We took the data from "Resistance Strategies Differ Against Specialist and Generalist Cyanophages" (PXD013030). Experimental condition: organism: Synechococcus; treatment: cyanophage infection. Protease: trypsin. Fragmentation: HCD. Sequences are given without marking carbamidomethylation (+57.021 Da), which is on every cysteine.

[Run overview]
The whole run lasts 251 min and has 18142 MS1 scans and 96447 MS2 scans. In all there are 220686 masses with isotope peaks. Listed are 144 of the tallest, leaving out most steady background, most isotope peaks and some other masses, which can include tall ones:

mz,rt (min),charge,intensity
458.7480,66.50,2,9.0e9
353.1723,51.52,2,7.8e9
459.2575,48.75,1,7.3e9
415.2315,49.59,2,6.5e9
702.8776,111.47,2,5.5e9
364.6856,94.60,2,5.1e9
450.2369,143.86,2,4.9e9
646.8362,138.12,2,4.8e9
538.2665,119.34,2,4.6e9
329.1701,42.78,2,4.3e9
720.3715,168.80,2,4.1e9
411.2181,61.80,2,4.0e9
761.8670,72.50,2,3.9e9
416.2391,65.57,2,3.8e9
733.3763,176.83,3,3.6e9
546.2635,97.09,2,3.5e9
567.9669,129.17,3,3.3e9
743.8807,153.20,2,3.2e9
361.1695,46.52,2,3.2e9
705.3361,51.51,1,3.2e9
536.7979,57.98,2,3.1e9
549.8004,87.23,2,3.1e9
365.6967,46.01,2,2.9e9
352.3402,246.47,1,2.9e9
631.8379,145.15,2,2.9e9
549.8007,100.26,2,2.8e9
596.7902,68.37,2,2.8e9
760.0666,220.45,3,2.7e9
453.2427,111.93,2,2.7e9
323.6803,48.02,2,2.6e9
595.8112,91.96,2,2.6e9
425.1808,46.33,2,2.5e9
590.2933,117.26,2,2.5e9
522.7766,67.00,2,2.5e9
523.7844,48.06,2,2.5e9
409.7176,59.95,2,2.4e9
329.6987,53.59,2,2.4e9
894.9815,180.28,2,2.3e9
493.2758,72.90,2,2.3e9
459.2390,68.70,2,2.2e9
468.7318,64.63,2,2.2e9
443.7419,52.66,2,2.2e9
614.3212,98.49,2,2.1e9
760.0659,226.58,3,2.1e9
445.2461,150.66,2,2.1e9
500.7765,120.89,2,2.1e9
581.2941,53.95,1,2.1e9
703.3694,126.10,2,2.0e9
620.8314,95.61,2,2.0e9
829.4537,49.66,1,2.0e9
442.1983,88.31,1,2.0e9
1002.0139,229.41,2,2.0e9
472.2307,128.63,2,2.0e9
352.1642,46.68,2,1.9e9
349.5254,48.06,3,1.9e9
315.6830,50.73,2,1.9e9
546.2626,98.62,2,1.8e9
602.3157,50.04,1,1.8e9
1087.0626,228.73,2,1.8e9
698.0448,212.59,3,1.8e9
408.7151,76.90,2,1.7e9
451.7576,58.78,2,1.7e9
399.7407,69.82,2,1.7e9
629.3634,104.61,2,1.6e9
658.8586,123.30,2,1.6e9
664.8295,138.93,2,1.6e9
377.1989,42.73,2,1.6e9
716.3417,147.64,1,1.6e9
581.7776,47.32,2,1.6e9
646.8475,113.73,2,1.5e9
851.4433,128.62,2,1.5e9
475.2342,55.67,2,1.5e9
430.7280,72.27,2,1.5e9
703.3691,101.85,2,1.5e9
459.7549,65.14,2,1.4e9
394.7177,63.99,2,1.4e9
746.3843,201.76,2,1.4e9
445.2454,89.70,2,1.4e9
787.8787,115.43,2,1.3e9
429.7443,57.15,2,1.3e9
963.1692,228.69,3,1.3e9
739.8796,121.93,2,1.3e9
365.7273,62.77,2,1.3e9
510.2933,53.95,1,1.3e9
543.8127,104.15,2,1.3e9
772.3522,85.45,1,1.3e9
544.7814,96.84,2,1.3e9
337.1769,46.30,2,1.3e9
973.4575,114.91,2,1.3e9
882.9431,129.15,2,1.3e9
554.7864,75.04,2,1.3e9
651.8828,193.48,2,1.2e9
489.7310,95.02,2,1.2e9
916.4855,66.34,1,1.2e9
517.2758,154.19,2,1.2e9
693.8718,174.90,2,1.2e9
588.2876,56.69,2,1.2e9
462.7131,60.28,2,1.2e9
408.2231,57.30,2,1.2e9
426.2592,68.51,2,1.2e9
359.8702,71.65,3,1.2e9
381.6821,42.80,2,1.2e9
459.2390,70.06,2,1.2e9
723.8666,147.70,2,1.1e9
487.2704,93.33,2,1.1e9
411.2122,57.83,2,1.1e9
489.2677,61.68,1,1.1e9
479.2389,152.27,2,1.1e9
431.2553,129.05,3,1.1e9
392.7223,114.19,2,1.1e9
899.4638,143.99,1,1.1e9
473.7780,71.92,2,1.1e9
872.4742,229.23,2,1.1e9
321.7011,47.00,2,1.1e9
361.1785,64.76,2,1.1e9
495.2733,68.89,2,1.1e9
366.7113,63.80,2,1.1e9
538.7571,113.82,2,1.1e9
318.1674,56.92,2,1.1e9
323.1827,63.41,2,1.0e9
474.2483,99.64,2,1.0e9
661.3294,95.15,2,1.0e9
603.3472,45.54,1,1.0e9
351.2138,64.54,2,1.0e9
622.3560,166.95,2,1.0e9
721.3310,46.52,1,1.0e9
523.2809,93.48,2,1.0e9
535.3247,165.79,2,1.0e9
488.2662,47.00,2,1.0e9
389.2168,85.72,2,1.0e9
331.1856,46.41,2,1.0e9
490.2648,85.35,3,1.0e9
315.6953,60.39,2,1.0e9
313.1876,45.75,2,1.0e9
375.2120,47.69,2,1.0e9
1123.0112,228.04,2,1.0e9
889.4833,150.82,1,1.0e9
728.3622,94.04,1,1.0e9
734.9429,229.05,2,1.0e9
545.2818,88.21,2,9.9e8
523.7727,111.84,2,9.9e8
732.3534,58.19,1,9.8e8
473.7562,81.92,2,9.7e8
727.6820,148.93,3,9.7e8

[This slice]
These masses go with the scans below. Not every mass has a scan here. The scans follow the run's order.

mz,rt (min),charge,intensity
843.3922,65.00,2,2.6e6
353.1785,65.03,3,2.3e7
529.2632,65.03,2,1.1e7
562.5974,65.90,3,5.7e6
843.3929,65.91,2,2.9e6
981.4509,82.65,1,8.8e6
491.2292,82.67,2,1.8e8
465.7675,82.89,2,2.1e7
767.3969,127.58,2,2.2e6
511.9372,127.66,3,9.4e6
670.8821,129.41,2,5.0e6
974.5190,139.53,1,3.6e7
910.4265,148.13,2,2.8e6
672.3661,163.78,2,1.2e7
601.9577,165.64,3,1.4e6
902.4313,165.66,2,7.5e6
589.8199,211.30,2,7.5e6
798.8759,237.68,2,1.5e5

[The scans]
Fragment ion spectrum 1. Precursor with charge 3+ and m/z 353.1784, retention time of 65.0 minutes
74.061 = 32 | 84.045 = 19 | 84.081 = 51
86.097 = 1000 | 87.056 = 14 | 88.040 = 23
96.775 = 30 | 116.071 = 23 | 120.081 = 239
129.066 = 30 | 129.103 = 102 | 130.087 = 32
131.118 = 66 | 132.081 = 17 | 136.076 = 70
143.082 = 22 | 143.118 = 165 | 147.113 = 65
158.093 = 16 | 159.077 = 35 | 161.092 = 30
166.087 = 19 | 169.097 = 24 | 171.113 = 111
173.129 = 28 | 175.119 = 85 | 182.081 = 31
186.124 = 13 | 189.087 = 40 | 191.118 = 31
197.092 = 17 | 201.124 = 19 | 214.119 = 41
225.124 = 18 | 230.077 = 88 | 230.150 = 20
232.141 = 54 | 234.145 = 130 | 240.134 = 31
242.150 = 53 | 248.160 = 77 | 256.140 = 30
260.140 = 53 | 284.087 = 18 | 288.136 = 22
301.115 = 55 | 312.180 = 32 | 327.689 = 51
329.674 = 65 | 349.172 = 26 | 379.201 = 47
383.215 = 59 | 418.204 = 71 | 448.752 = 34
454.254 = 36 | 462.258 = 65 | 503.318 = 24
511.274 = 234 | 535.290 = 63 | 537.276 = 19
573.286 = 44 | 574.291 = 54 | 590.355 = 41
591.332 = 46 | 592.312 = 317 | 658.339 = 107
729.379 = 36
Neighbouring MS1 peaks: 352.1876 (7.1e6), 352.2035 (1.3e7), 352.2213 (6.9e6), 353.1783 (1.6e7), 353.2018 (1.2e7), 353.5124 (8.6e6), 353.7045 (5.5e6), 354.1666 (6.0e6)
Fragment ions:
87.056,imm. N
88.040,imm. D
120.081,imm. F
158.093,y1-NH3
175.119,y1
186.124,a2
197.092,b2-NH3
214.119,b2
256.140,y5^2
301.115,NDA internal
312.180,y2
329.674,y6^2
383.215,y3
454.254,y4
511.274,y5
658.339,y6
729.379,y7
Leading candidate: VNDAFGAAHR
Confidence: confident

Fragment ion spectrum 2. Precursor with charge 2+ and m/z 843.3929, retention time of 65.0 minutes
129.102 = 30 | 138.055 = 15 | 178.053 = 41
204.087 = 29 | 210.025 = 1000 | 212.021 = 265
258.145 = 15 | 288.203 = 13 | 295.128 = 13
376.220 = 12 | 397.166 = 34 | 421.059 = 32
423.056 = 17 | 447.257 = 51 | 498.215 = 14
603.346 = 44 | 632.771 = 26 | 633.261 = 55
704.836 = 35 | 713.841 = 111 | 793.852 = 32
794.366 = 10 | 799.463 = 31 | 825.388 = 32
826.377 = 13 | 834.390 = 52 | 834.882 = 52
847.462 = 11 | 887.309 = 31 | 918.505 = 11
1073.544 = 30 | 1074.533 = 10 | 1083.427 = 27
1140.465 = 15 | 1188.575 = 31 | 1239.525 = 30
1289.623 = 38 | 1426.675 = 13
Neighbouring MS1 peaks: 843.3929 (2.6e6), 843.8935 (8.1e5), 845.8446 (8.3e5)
Fragment ions:
129.102,y1-H2O
258.145,y2-NH3
376.220,y3
397.166,b3
447.257,y4
498.215,b4
603.346,y6
704.836,y13-H2O^2
713.841,y13^2
793.852,y14^2
799.463,y8
834.390,prec-H2O^2
834.882,prec-NH3^2
887.309,b7
1073.544,y10
1083.427,b9
1140.465,b10
1188.575,y11
1239.525,b11
1289.623,y12
1426.675,y13
Leading candidate: VCHTN[Deamidated]NCPVGVATQK
Confidence: leaning
Could also be: VCHTNN[Deamidated]CPVGVATQK (doubtful)
The fragments leave the site open.

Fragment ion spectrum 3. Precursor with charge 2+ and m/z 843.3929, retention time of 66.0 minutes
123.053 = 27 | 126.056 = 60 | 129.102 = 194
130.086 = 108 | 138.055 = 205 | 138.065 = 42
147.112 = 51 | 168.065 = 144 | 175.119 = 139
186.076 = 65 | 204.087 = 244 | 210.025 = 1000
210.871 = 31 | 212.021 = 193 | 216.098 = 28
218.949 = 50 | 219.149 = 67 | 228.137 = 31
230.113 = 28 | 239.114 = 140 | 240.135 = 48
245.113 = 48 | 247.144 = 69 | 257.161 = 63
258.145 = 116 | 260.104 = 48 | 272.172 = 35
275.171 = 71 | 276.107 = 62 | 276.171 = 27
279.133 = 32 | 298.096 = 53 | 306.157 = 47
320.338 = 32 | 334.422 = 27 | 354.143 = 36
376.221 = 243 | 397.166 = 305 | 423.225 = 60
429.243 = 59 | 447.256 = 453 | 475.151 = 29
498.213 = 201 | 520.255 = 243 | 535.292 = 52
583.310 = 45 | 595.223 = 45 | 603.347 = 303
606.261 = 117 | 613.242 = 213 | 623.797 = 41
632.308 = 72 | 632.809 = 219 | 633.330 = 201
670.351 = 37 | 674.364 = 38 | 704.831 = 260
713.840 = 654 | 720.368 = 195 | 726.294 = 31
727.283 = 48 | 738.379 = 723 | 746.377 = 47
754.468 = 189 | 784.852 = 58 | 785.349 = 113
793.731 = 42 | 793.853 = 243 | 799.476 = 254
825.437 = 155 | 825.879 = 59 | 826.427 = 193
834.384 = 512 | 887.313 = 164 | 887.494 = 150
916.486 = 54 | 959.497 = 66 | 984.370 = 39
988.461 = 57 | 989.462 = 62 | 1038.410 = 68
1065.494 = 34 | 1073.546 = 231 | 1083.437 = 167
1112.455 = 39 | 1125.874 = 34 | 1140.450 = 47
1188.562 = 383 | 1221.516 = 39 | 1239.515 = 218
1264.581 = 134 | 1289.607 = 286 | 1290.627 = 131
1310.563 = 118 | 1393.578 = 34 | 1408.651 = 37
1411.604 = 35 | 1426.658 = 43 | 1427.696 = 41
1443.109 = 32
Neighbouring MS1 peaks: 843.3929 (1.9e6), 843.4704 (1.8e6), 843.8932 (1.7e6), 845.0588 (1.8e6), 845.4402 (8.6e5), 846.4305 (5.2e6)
Fragment ions:
129.102,y1-H2O
130.086,y1-NH3
147.112,y1
230.113,TQ internal
239.114,HT internal
257.161,y2-H2O
258.145,y2-NH3
260.104,b2
275.171,y2
298.096,CH internal
354.143,HTN[Deamidated] internal
376.221,y3
397.166,b3
429.243,y4-H2O
447.256,y4
498.213,b4
595.223,b5-H2O
603.347,y6
613.242,b5
704.831,y13-H2O^2
713.840,y13^2
727.283,b6
784.852,y14-H2O^2
785.349,y14-NH3^2
793.853,y14^2
799.476,y8
834.384,prec-H2O^2
887.313,b7
959.497,y9
984.370,b8
1073.546,y10
1083.437,b9
1112.455,a10
1140.450,b10
1188.562,y11
1221.516,b11-H2O
1239.515,b11
1289.607,y12
1310.563,b12
1393.578,b13-H2O
1408.651,y13-H2O
1411.604,b13
1426.658,y13
Leading candidate: VCHTN[Deamidated]NCPVGVATQK
Confidence: confident

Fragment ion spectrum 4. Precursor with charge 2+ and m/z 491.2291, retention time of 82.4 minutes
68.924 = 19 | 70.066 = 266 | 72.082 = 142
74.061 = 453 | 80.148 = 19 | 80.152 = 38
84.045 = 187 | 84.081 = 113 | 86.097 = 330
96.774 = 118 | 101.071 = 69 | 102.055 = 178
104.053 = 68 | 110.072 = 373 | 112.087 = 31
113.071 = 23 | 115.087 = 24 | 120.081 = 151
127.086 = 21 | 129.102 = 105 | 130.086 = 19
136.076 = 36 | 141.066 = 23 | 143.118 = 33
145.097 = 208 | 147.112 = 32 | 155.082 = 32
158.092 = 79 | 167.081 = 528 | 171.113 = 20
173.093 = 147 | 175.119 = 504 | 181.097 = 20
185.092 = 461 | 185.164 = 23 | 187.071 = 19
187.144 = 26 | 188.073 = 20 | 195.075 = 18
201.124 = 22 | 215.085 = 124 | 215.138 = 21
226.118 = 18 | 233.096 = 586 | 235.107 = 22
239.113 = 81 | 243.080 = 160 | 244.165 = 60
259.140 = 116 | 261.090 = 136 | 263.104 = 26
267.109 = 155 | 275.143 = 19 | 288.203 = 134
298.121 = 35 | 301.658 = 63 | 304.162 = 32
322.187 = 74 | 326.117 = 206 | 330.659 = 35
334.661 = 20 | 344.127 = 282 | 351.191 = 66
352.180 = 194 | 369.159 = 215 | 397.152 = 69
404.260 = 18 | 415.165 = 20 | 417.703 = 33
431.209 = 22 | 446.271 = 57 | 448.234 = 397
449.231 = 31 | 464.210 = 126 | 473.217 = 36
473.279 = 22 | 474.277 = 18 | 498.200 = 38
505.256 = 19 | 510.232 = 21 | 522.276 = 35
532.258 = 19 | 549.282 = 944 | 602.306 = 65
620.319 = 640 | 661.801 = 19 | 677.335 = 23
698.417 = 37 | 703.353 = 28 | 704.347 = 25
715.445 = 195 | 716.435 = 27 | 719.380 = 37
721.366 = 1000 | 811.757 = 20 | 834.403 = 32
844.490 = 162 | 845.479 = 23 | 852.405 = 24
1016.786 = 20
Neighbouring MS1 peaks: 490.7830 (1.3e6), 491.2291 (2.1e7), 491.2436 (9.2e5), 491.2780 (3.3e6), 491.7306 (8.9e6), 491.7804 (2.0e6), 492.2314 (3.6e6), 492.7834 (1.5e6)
Fragment ions:
74.061,imm. T
84.045,imm. E-H2O
86.097,imm. L/I
102.055,a1
104.053,imm. M
112.087,imm. R-NH3
145.097,TA-CO internal
155.082,TA-H2O internal
158.092,y1-NH3
173.093,TA internal
175.119,y1
233.096,a2
243.080,b2-H2O
261.090,b2
275.143,y4^2
288.203,y2
301.658,y5-H2O^2
344.127,b3-H2O
352.180,y6-H2O^2
415.165,b4-H2O
417.703,y7-H2O^2
431.209,y3-NH3
448.234,y3
532.258,y4-NH3
549.282,y4
602.306,y5-H2O
620.319,y5
703.353,y6-H2O
721.366,y6
834.403,y7-H2O
852.405,y7
Leading candidate: EMTATCLR
Confidence: confident

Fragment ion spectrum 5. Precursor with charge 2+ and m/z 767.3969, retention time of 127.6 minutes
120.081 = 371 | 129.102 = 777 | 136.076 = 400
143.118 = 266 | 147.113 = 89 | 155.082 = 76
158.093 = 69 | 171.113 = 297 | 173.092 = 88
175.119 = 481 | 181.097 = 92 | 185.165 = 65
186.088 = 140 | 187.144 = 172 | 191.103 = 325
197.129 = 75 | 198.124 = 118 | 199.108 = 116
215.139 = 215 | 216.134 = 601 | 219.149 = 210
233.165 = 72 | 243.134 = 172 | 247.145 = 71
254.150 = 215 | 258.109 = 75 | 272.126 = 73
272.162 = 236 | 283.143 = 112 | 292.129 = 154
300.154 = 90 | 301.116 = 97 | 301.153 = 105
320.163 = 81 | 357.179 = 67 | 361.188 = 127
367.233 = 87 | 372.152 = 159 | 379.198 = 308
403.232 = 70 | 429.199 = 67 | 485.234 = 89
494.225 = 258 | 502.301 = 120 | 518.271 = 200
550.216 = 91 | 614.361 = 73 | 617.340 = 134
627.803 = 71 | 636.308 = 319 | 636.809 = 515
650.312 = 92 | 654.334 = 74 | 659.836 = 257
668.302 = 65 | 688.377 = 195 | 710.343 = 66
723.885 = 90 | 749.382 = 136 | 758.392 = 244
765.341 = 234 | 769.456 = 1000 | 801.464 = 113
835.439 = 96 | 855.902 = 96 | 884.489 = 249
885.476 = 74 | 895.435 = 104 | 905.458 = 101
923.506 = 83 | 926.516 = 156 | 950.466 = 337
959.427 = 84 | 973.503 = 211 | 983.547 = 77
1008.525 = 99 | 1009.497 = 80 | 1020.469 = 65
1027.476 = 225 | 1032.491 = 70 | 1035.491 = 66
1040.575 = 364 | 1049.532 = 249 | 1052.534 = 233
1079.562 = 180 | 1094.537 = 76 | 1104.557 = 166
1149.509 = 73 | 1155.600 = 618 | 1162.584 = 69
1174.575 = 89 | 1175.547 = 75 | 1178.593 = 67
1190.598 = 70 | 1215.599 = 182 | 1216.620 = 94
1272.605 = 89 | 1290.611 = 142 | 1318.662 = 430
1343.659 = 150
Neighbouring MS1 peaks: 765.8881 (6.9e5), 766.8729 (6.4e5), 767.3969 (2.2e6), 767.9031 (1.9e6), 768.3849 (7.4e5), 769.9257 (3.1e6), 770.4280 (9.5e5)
Fragment ions:
136.076,imm. Y
158.093,y1-NH3
175.119,y1
198.124,b2-H2O
199.108,b2-NH3
216.134,b2
272.126,N[Deamidated]GV internal
361.188,b3-H2O
367.233,PAVV internal
379.198,b3
403.232,y3
494.225,b4
502.301,y4
650.312,b6
659.836,y12^2
723.885,y13^2
758.392,prec-H2O^2
765.341,b7
769.456,y7
884.489,y8
983.547,y9
1032.491,b10
1040.575,y10
1155.600,y11
1318.662,y12
Leading candidate: SKYN[Deamidated]GVDPAVVIDR
Confidence: confident

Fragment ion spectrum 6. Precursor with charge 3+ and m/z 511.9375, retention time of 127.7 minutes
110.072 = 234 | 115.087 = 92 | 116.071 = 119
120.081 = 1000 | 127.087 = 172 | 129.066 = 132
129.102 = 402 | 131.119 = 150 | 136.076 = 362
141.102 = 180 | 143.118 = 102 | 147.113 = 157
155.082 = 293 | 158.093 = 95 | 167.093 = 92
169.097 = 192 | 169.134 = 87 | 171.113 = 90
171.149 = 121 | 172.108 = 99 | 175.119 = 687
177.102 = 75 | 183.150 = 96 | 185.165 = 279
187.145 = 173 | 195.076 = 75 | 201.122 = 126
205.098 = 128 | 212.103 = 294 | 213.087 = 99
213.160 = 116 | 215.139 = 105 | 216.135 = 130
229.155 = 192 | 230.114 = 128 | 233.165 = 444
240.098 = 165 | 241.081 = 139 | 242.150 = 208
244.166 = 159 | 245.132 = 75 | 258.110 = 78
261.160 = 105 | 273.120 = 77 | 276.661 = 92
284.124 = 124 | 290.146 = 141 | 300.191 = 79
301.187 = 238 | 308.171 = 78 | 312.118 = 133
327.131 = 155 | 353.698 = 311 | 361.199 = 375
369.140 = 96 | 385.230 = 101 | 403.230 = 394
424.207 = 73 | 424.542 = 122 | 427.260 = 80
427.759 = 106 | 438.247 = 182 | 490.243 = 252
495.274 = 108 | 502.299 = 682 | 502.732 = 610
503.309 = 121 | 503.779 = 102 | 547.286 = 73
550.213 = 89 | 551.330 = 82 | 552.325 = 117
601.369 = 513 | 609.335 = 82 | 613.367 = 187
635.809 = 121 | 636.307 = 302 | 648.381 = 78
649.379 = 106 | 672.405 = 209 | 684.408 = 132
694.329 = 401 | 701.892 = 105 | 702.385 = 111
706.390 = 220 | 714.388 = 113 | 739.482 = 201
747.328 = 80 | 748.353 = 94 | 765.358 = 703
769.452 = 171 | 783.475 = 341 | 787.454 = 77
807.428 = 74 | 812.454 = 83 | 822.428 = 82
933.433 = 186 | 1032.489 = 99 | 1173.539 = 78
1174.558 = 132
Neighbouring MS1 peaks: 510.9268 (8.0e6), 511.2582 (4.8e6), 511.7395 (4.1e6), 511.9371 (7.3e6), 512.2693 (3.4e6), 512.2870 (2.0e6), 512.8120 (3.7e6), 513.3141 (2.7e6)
The same neutral mass as scan 5, in a different charge state and at about the same time. Recurring here: that scan's b2, y1, y3, y4 and y7.
Fragment ions:
136.076,imm. Y
158.093,y1-NH3
175.119,y1
216.135,b2
273.120,y2-NH3
284.124,DPA internal
290.146,y2
301.187,y5^2
385.230,y7^2
403.230,y3
502.299,y4
601.369,y5
672.405,y6
747.328,b7-H2O
769.452,y7
933.433,b9
Leading candidate: SKYN[Deamidated]GVDPAVVIDR
Confidence: fairly confident

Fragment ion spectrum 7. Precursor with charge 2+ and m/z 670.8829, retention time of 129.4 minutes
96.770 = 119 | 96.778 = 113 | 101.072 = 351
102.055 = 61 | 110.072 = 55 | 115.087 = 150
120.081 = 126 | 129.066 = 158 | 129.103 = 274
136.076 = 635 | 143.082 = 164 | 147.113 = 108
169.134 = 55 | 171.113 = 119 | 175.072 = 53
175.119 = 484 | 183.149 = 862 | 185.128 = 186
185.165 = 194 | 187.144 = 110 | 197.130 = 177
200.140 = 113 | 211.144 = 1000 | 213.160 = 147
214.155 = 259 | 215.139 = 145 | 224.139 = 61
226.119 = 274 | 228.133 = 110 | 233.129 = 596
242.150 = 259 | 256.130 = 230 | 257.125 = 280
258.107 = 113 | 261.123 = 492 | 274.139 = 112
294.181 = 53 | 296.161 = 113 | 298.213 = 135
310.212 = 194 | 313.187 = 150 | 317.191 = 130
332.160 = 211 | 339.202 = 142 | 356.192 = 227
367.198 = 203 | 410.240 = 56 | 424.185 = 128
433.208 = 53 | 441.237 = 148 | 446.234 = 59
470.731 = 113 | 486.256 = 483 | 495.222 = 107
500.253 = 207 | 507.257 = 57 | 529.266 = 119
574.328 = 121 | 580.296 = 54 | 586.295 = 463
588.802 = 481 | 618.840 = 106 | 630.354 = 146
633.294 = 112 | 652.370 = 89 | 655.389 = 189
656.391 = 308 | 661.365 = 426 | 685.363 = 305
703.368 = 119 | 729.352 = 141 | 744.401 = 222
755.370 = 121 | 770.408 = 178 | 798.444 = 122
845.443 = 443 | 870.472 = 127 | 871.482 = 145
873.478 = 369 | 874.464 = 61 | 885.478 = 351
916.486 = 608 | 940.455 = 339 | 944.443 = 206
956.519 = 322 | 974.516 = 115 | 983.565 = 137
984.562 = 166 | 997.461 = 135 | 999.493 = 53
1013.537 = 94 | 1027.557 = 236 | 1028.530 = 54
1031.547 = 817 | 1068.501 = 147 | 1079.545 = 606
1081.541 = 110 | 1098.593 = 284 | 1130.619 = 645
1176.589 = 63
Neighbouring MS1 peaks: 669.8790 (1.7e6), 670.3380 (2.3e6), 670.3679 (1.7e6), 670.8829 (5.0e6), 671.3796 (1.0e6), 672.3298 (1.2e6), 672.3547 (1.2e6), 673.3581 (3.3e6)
Fragment ions:
101.072,imm. Q
102.055,imm. E
175.119,y1
183.149,a2
211.144,b2
310.212,b3
574.328,y5
685.363,y6-H2O
703.368,y6
798.444,y7-H2O
873.478,y8
956.519,y9-H2O
974.516,y9
1013.537,y10-H2O
1031.547,y10
1130.619,y11
Leading candidate: PLVGTGLETQVAR
Confidence: confident

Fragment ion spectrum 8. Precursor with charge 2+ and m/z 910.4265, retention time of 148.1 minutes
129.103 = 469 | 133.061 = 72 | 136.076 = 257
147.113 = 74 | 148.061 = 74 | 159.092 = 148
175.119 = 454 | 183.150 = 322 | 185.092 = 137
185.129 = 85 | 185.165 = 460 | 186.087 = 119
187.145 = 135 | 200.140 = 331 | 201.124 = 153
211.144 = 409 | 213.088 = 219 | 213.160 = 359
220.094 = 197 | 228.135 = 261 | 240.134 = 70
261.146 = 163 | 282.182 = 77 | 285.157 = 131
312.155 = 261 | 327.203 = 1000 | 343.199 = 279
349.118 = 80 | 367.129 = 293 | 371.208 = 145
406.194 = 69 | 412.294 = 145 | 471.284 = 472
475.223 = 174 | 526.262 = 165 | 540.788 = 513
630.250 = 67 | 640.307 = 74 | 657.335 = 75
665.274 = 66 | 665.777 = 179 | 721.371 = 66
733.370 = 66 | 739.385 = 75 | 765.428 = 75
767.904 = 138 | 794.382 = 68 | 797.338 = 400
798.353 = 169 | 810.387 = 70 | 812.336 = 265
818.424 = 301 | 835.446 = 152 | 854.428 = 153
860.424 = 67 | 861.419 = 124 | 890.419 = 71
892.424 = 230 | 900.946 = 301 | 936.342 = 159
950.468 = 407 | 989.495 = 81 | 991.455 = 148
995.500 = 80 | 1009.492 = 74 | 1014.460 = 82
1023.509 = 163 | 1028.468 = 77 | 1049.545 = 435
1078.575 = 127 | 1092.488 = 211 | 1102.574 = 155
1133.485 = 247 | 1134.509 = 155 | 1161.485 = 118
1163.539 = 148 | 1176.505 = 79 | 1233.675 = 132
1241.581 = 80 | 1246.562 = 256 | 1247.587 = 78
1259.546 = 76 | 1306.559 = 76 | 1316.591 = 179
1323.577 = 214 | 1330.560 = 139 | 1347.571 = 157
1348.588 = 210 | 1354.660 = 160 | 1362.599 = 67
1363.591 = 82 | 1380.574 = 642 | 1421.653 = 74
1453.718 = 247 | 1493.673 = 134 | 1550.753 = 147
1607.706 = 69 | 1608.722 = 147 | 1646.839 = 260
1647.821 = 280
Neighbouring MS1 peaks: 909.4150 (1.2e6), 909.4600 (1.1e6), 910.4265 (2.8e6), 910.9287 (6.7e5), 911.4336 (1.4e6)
Fragment ions:
133.061,y1
185.165,a2
213.160,b2
220.094,y2
285.157,NLG internal
327.203,b3
349.118,y3-H2O
367.129,y3
640.307,b6-NH3
657.335,b6
1023.509,b10
1092.488,y10
1259.546,y12-CH4SO
1354.660,b13
1380.574,y13
1453.718,b14
1493.673,y14
1607.706,y15
Leading candidate: LVNLGCATGHPSFVM[Oxidation]SN
Confidence: confident

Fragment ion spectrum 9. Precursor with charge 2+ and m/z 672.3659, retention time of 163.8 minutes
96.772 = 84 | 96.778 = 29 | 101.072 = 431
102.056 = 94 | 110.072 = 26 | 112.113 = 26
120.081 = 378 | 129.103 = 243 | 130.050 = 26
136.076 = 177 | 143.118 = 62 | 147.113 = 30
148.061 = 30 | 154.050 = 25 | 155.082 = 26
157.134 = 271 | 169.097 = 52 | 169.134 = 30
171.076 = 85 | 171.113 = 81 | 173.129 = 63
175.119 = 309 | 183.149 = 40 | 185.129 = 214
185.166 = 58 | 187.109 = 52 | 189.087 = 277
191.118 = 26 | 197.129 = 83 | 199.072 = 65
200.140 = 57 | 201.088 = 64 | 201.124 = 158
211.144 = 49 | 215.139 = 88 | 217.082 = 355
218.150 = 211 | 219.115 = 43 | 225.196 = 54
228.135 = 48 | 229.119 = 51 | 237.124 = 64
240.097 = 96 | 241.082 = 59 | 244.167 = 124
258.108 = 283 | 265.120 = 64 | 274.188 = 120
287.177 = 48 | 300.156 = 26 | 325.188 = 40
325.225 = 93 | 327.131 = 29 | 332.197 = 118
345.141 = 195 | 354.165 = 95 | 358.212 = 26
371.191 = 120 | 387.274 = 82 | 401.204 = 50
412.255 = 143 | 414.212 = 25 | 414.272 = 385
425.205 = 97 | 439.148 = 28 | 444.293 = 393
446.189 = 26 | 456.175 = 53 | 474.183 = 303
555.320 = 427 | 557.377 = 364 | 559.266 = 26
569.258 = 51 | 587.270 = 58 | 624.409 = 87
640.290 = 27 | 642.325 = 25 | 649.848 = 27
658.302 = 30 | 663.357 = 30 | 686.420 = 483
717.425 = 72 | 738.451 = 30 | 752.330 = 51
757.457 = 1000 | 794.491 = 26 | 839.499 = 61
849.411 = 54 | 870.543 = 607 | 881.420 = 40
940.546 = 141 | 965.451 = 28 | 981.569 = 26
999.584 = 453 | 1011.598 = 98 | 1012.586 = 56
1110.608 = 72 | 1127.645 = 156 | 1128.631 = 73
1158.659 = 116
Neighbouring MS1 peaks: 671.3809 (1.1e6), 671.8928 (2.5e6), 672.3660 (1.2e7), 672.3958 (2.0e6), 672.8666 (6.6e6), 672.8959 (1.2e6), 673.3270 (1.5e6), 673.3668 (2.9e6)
Fragment ions:
101.072,imm. Q
102.056,imm. E
143.118,LG-CO internal
157.134,LA-CO internal
171.113,LG internal
175.119,y1
185.129,LA internal
189.087,a2
199.072,b2-H2O
201.088,AE internal
217.082,b2
240.097,EQ-H2O internal
258.108,EQ internal
274.188,y2
300.156,ELG internal
327.131,b3-H2O
345.141,b3
371.191,QEL internal
387.274,y3
444.293,y4
446.189,a4
456.175,b4-H2O
474.183,b4
555.320,y10-H2O^2
557.377,y5
569.258,b5-H2O
587.270,b5
640.290,b6-H2O
658.302,b6
663.357,prec-H2O^2
686.420,y6
757.457,y7
870.543,y8
981.569,y9-H2O
999.584,y9
1110.608,y10-NH3
1127.645,y10
Leading candidate: SEQELAELGIVR
Confidence: confident

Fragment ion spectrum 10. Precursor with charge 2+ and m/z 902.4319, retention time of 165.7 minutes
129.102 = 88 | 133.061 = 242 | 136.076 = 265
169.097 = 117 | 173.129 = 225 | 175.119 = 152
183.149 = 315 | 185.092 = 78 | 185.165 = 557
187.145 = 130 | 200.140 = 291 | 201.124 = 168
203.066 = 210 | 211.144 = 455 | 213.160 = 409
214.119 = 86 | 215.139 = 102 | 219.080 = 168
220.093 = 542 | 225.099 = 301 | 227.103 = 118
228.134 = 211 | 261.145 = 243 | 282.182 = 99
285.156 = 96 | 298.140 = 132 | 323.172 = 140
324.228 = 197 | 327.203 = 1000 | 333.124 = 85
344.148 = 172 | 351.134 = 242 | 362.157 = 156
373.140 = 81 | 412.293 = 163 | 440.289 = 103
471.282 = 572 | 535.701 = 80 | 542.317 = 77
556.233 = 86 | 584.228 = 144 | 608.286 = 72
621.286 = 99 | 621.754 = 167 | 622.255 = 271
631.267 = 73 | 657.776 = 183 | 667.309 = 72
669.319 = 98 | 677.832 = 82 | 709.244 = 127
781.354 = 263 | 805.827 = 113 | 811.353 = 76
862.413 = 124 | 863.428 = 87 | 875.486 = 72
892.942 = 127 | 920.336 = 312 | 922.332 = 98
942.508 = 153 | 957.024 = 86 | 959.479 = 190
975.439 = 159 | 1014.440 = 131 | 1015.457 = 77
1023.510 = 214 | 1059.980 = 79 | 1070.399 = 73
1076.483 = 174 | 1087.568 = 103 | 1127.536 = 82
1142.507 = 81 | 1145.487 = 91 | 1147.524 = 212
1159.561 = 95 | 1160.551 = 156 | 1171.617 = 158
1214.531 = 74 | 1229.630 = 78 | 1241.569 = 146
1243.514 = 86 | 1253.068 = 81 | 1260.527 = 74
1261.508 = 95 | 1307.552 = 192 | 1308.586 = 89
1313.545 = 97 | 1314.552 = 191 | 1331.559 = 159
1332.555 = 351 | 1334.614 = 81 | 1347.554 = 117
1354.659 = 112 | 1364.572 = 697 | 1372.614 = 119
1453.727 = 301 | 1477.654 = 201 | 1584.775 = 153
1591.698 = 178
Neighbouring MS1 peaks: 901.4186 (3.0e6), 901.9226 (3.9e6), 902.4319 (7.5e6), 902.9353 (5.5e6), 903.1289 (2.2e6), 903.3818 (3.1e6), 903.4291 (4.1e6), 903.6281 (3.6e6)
Against scan 8, this peptide measures about 15.99 Da lighter. The peaks in common include that scan's b2, b3, b10, b13, b14, y1 and y2. Moved by the same mass: that scan's y3 to 351.134, y10 to 1076.483, y13 to 1364.572, y14 to 1477.654, y15 to 1591.698.
Fragment ions:
133.061,y1
185.165,a2
203.066,y2-NH3
213.160,b2
220.093,y2
285.156,NLG internal
327.203,b3
333.124,y3-H2O
351.134,y3
412.293,a4
440.289,b4
669.319,b13-NH3^2
677.832,b13^2
781.354,y7
975.439,y9
1023.510,b10
1076.483,y10
1147.524,y11
1307.552,y12
1347.554,y13-NH3
1354.659,b13
1364.572,y13
1453.727,b14
1477.654,y14
1584.775,b15
1591.698,y15
Leading candidate: LVNLGCATGHPSFVMSN
Confidence: confident

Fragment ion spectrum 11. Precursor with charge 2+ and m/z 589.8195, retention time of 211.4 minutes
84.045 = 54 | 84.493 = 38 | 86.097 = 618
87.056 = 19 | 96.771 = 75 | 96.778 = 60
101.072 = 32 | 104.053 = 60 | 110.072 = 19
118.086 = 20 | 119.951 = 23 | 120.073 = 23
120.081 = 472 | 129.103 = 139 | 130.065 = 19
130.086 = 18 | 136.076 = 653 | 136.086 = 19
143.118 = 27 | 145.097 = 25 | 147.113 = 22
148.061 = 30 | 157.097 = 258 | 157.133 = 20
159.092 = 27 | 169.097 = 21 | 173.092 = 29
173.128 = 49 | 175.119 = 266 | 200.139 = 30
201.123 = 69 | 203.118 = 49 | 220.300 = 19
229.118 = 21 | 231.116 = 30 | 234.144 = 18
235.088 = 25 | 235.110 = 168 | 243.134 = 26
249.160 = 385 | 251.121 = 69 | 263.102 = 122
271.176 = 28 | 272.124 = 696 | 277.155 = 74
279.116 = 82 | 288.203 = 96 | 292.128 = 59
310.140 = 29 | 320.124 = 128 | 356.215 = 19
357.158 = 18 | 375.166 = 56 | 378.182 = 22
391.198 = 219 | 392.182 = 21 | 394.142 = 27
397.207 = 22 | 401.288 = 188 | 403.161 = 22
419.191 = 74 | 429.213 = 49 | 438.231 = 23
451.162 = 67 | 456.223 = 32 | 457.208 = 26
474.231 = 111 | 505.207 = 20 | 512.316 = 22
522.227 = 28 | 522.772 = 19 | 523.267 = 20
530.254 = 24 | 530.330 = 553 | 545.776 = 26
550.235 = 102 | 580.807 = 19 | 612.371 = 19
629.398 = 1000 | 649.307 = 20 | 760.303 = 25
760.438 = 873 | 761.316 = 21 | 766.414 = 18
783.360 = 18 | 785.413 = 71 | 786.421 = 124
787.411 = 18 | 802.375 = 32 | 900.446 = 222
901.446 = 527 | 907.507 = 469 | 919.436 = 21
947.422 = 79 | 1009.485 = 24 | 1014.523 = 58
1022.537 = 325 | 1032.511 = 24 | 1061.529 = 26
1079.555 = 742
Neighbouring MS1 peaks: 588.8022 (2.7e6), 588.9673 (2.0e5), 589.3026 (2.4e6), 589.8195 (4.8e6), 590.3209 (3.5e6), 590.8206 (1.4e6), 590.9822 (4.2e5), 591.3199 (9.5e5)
Fragment ions:
84.045,imm. E-H2O
86.097,imm. L/I
104.053,imm. M
120.081,imm. F
129.103,a2
157.097,b2
175.119,y1
201.123,VE-CO internal
229.118,VE internal
231.116,MV internal
243.134,EL internal
251.121,FM-CO internal
263.102,DF internal
271.176,y2-NH3
272.124,b3
279.116,FM internal
288.203,y2
320.124,GDF internal
356.215,ELL internal
378.182,FMV internal
391.198,a4
394.142,DFM internal
401.288,y3
419.191,b4
451.162,GDFM internal
512.316,y4-H2O
530.330,y4
550.235,b5
580.807,prec-H2O^2
612.371,y5-NH3
629.398,y5
649.307,b6
760.438,y6
907.507,y7
1022.537,y8
1079.555,y9
Leading candidate: VGDFMVELLR
Confidence: confident

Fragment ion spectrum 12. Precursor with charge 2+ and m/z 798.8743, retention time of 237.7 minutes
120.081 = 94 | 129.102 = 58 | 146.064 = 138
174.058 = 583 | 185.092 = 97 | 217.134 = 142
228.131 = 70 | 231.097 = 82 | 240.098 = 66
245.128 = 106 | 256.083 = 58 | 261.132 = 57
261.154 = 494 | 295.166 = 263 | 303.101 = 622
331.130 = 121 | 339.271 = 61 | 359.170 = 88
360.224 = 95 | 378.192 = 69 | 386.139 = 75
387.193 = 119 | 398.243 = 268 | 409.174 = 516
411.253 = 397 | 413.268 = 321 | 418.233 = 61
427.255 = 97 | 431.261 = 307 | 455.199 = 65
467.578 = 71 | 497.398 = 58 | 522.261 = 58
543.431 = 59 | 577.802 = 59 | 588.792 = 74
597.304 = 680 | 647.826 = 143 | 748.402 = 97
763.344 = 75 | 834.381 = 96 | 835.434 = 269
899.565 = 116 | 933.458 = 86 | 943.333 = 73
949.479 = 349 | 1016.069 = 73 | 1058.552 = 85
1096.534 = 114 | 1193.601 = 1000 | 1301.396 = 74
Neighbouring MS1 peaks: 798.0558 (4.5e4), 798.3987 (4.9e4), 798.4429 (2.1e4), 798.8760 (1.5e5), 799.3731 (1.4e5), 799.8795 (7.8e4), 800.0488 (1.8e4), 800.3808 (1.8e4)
Fragment ions: -
Leading candidate: no confident match

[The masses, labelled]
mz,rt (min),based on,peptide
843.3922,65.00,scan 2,VCHTN[Deamidated]NCPVGVATQK (site uncertain)
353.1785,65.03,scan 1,VNDAFGAAHR
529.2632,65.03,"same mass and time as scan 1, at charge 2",VNDAFGAAHR
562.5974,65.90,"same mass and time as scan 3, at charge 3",VCHTN[Deamidated]NCPVGVATQK
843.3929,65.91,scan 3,VCHTN[Deamidated]NCPVGVATQK
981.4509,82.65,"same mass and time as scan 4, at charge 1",EMTATCLR
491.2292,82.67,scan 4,EMTATCLR
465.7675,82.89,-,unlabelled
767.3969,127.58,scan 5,SKYN[Deamidated]GVDPAVVIDR
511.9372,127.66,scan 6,SKYN[Deamidated]GVDPAVVIDR
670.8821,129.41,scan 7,PLVGTGLETQVAR
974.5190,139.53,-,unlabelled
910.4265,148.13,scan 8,LVNLGCATGHPSFVM[Oxidation]SN
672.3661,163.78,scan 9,SEQELAELGIVR
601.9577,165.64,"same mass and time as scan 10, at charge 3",LVNLGCATGHPSFVMSN
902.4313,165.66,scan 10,LVNLGCATGHPSFVMSN
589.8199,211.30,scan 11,VGDFMVELLR
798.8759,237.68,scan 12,unlabelled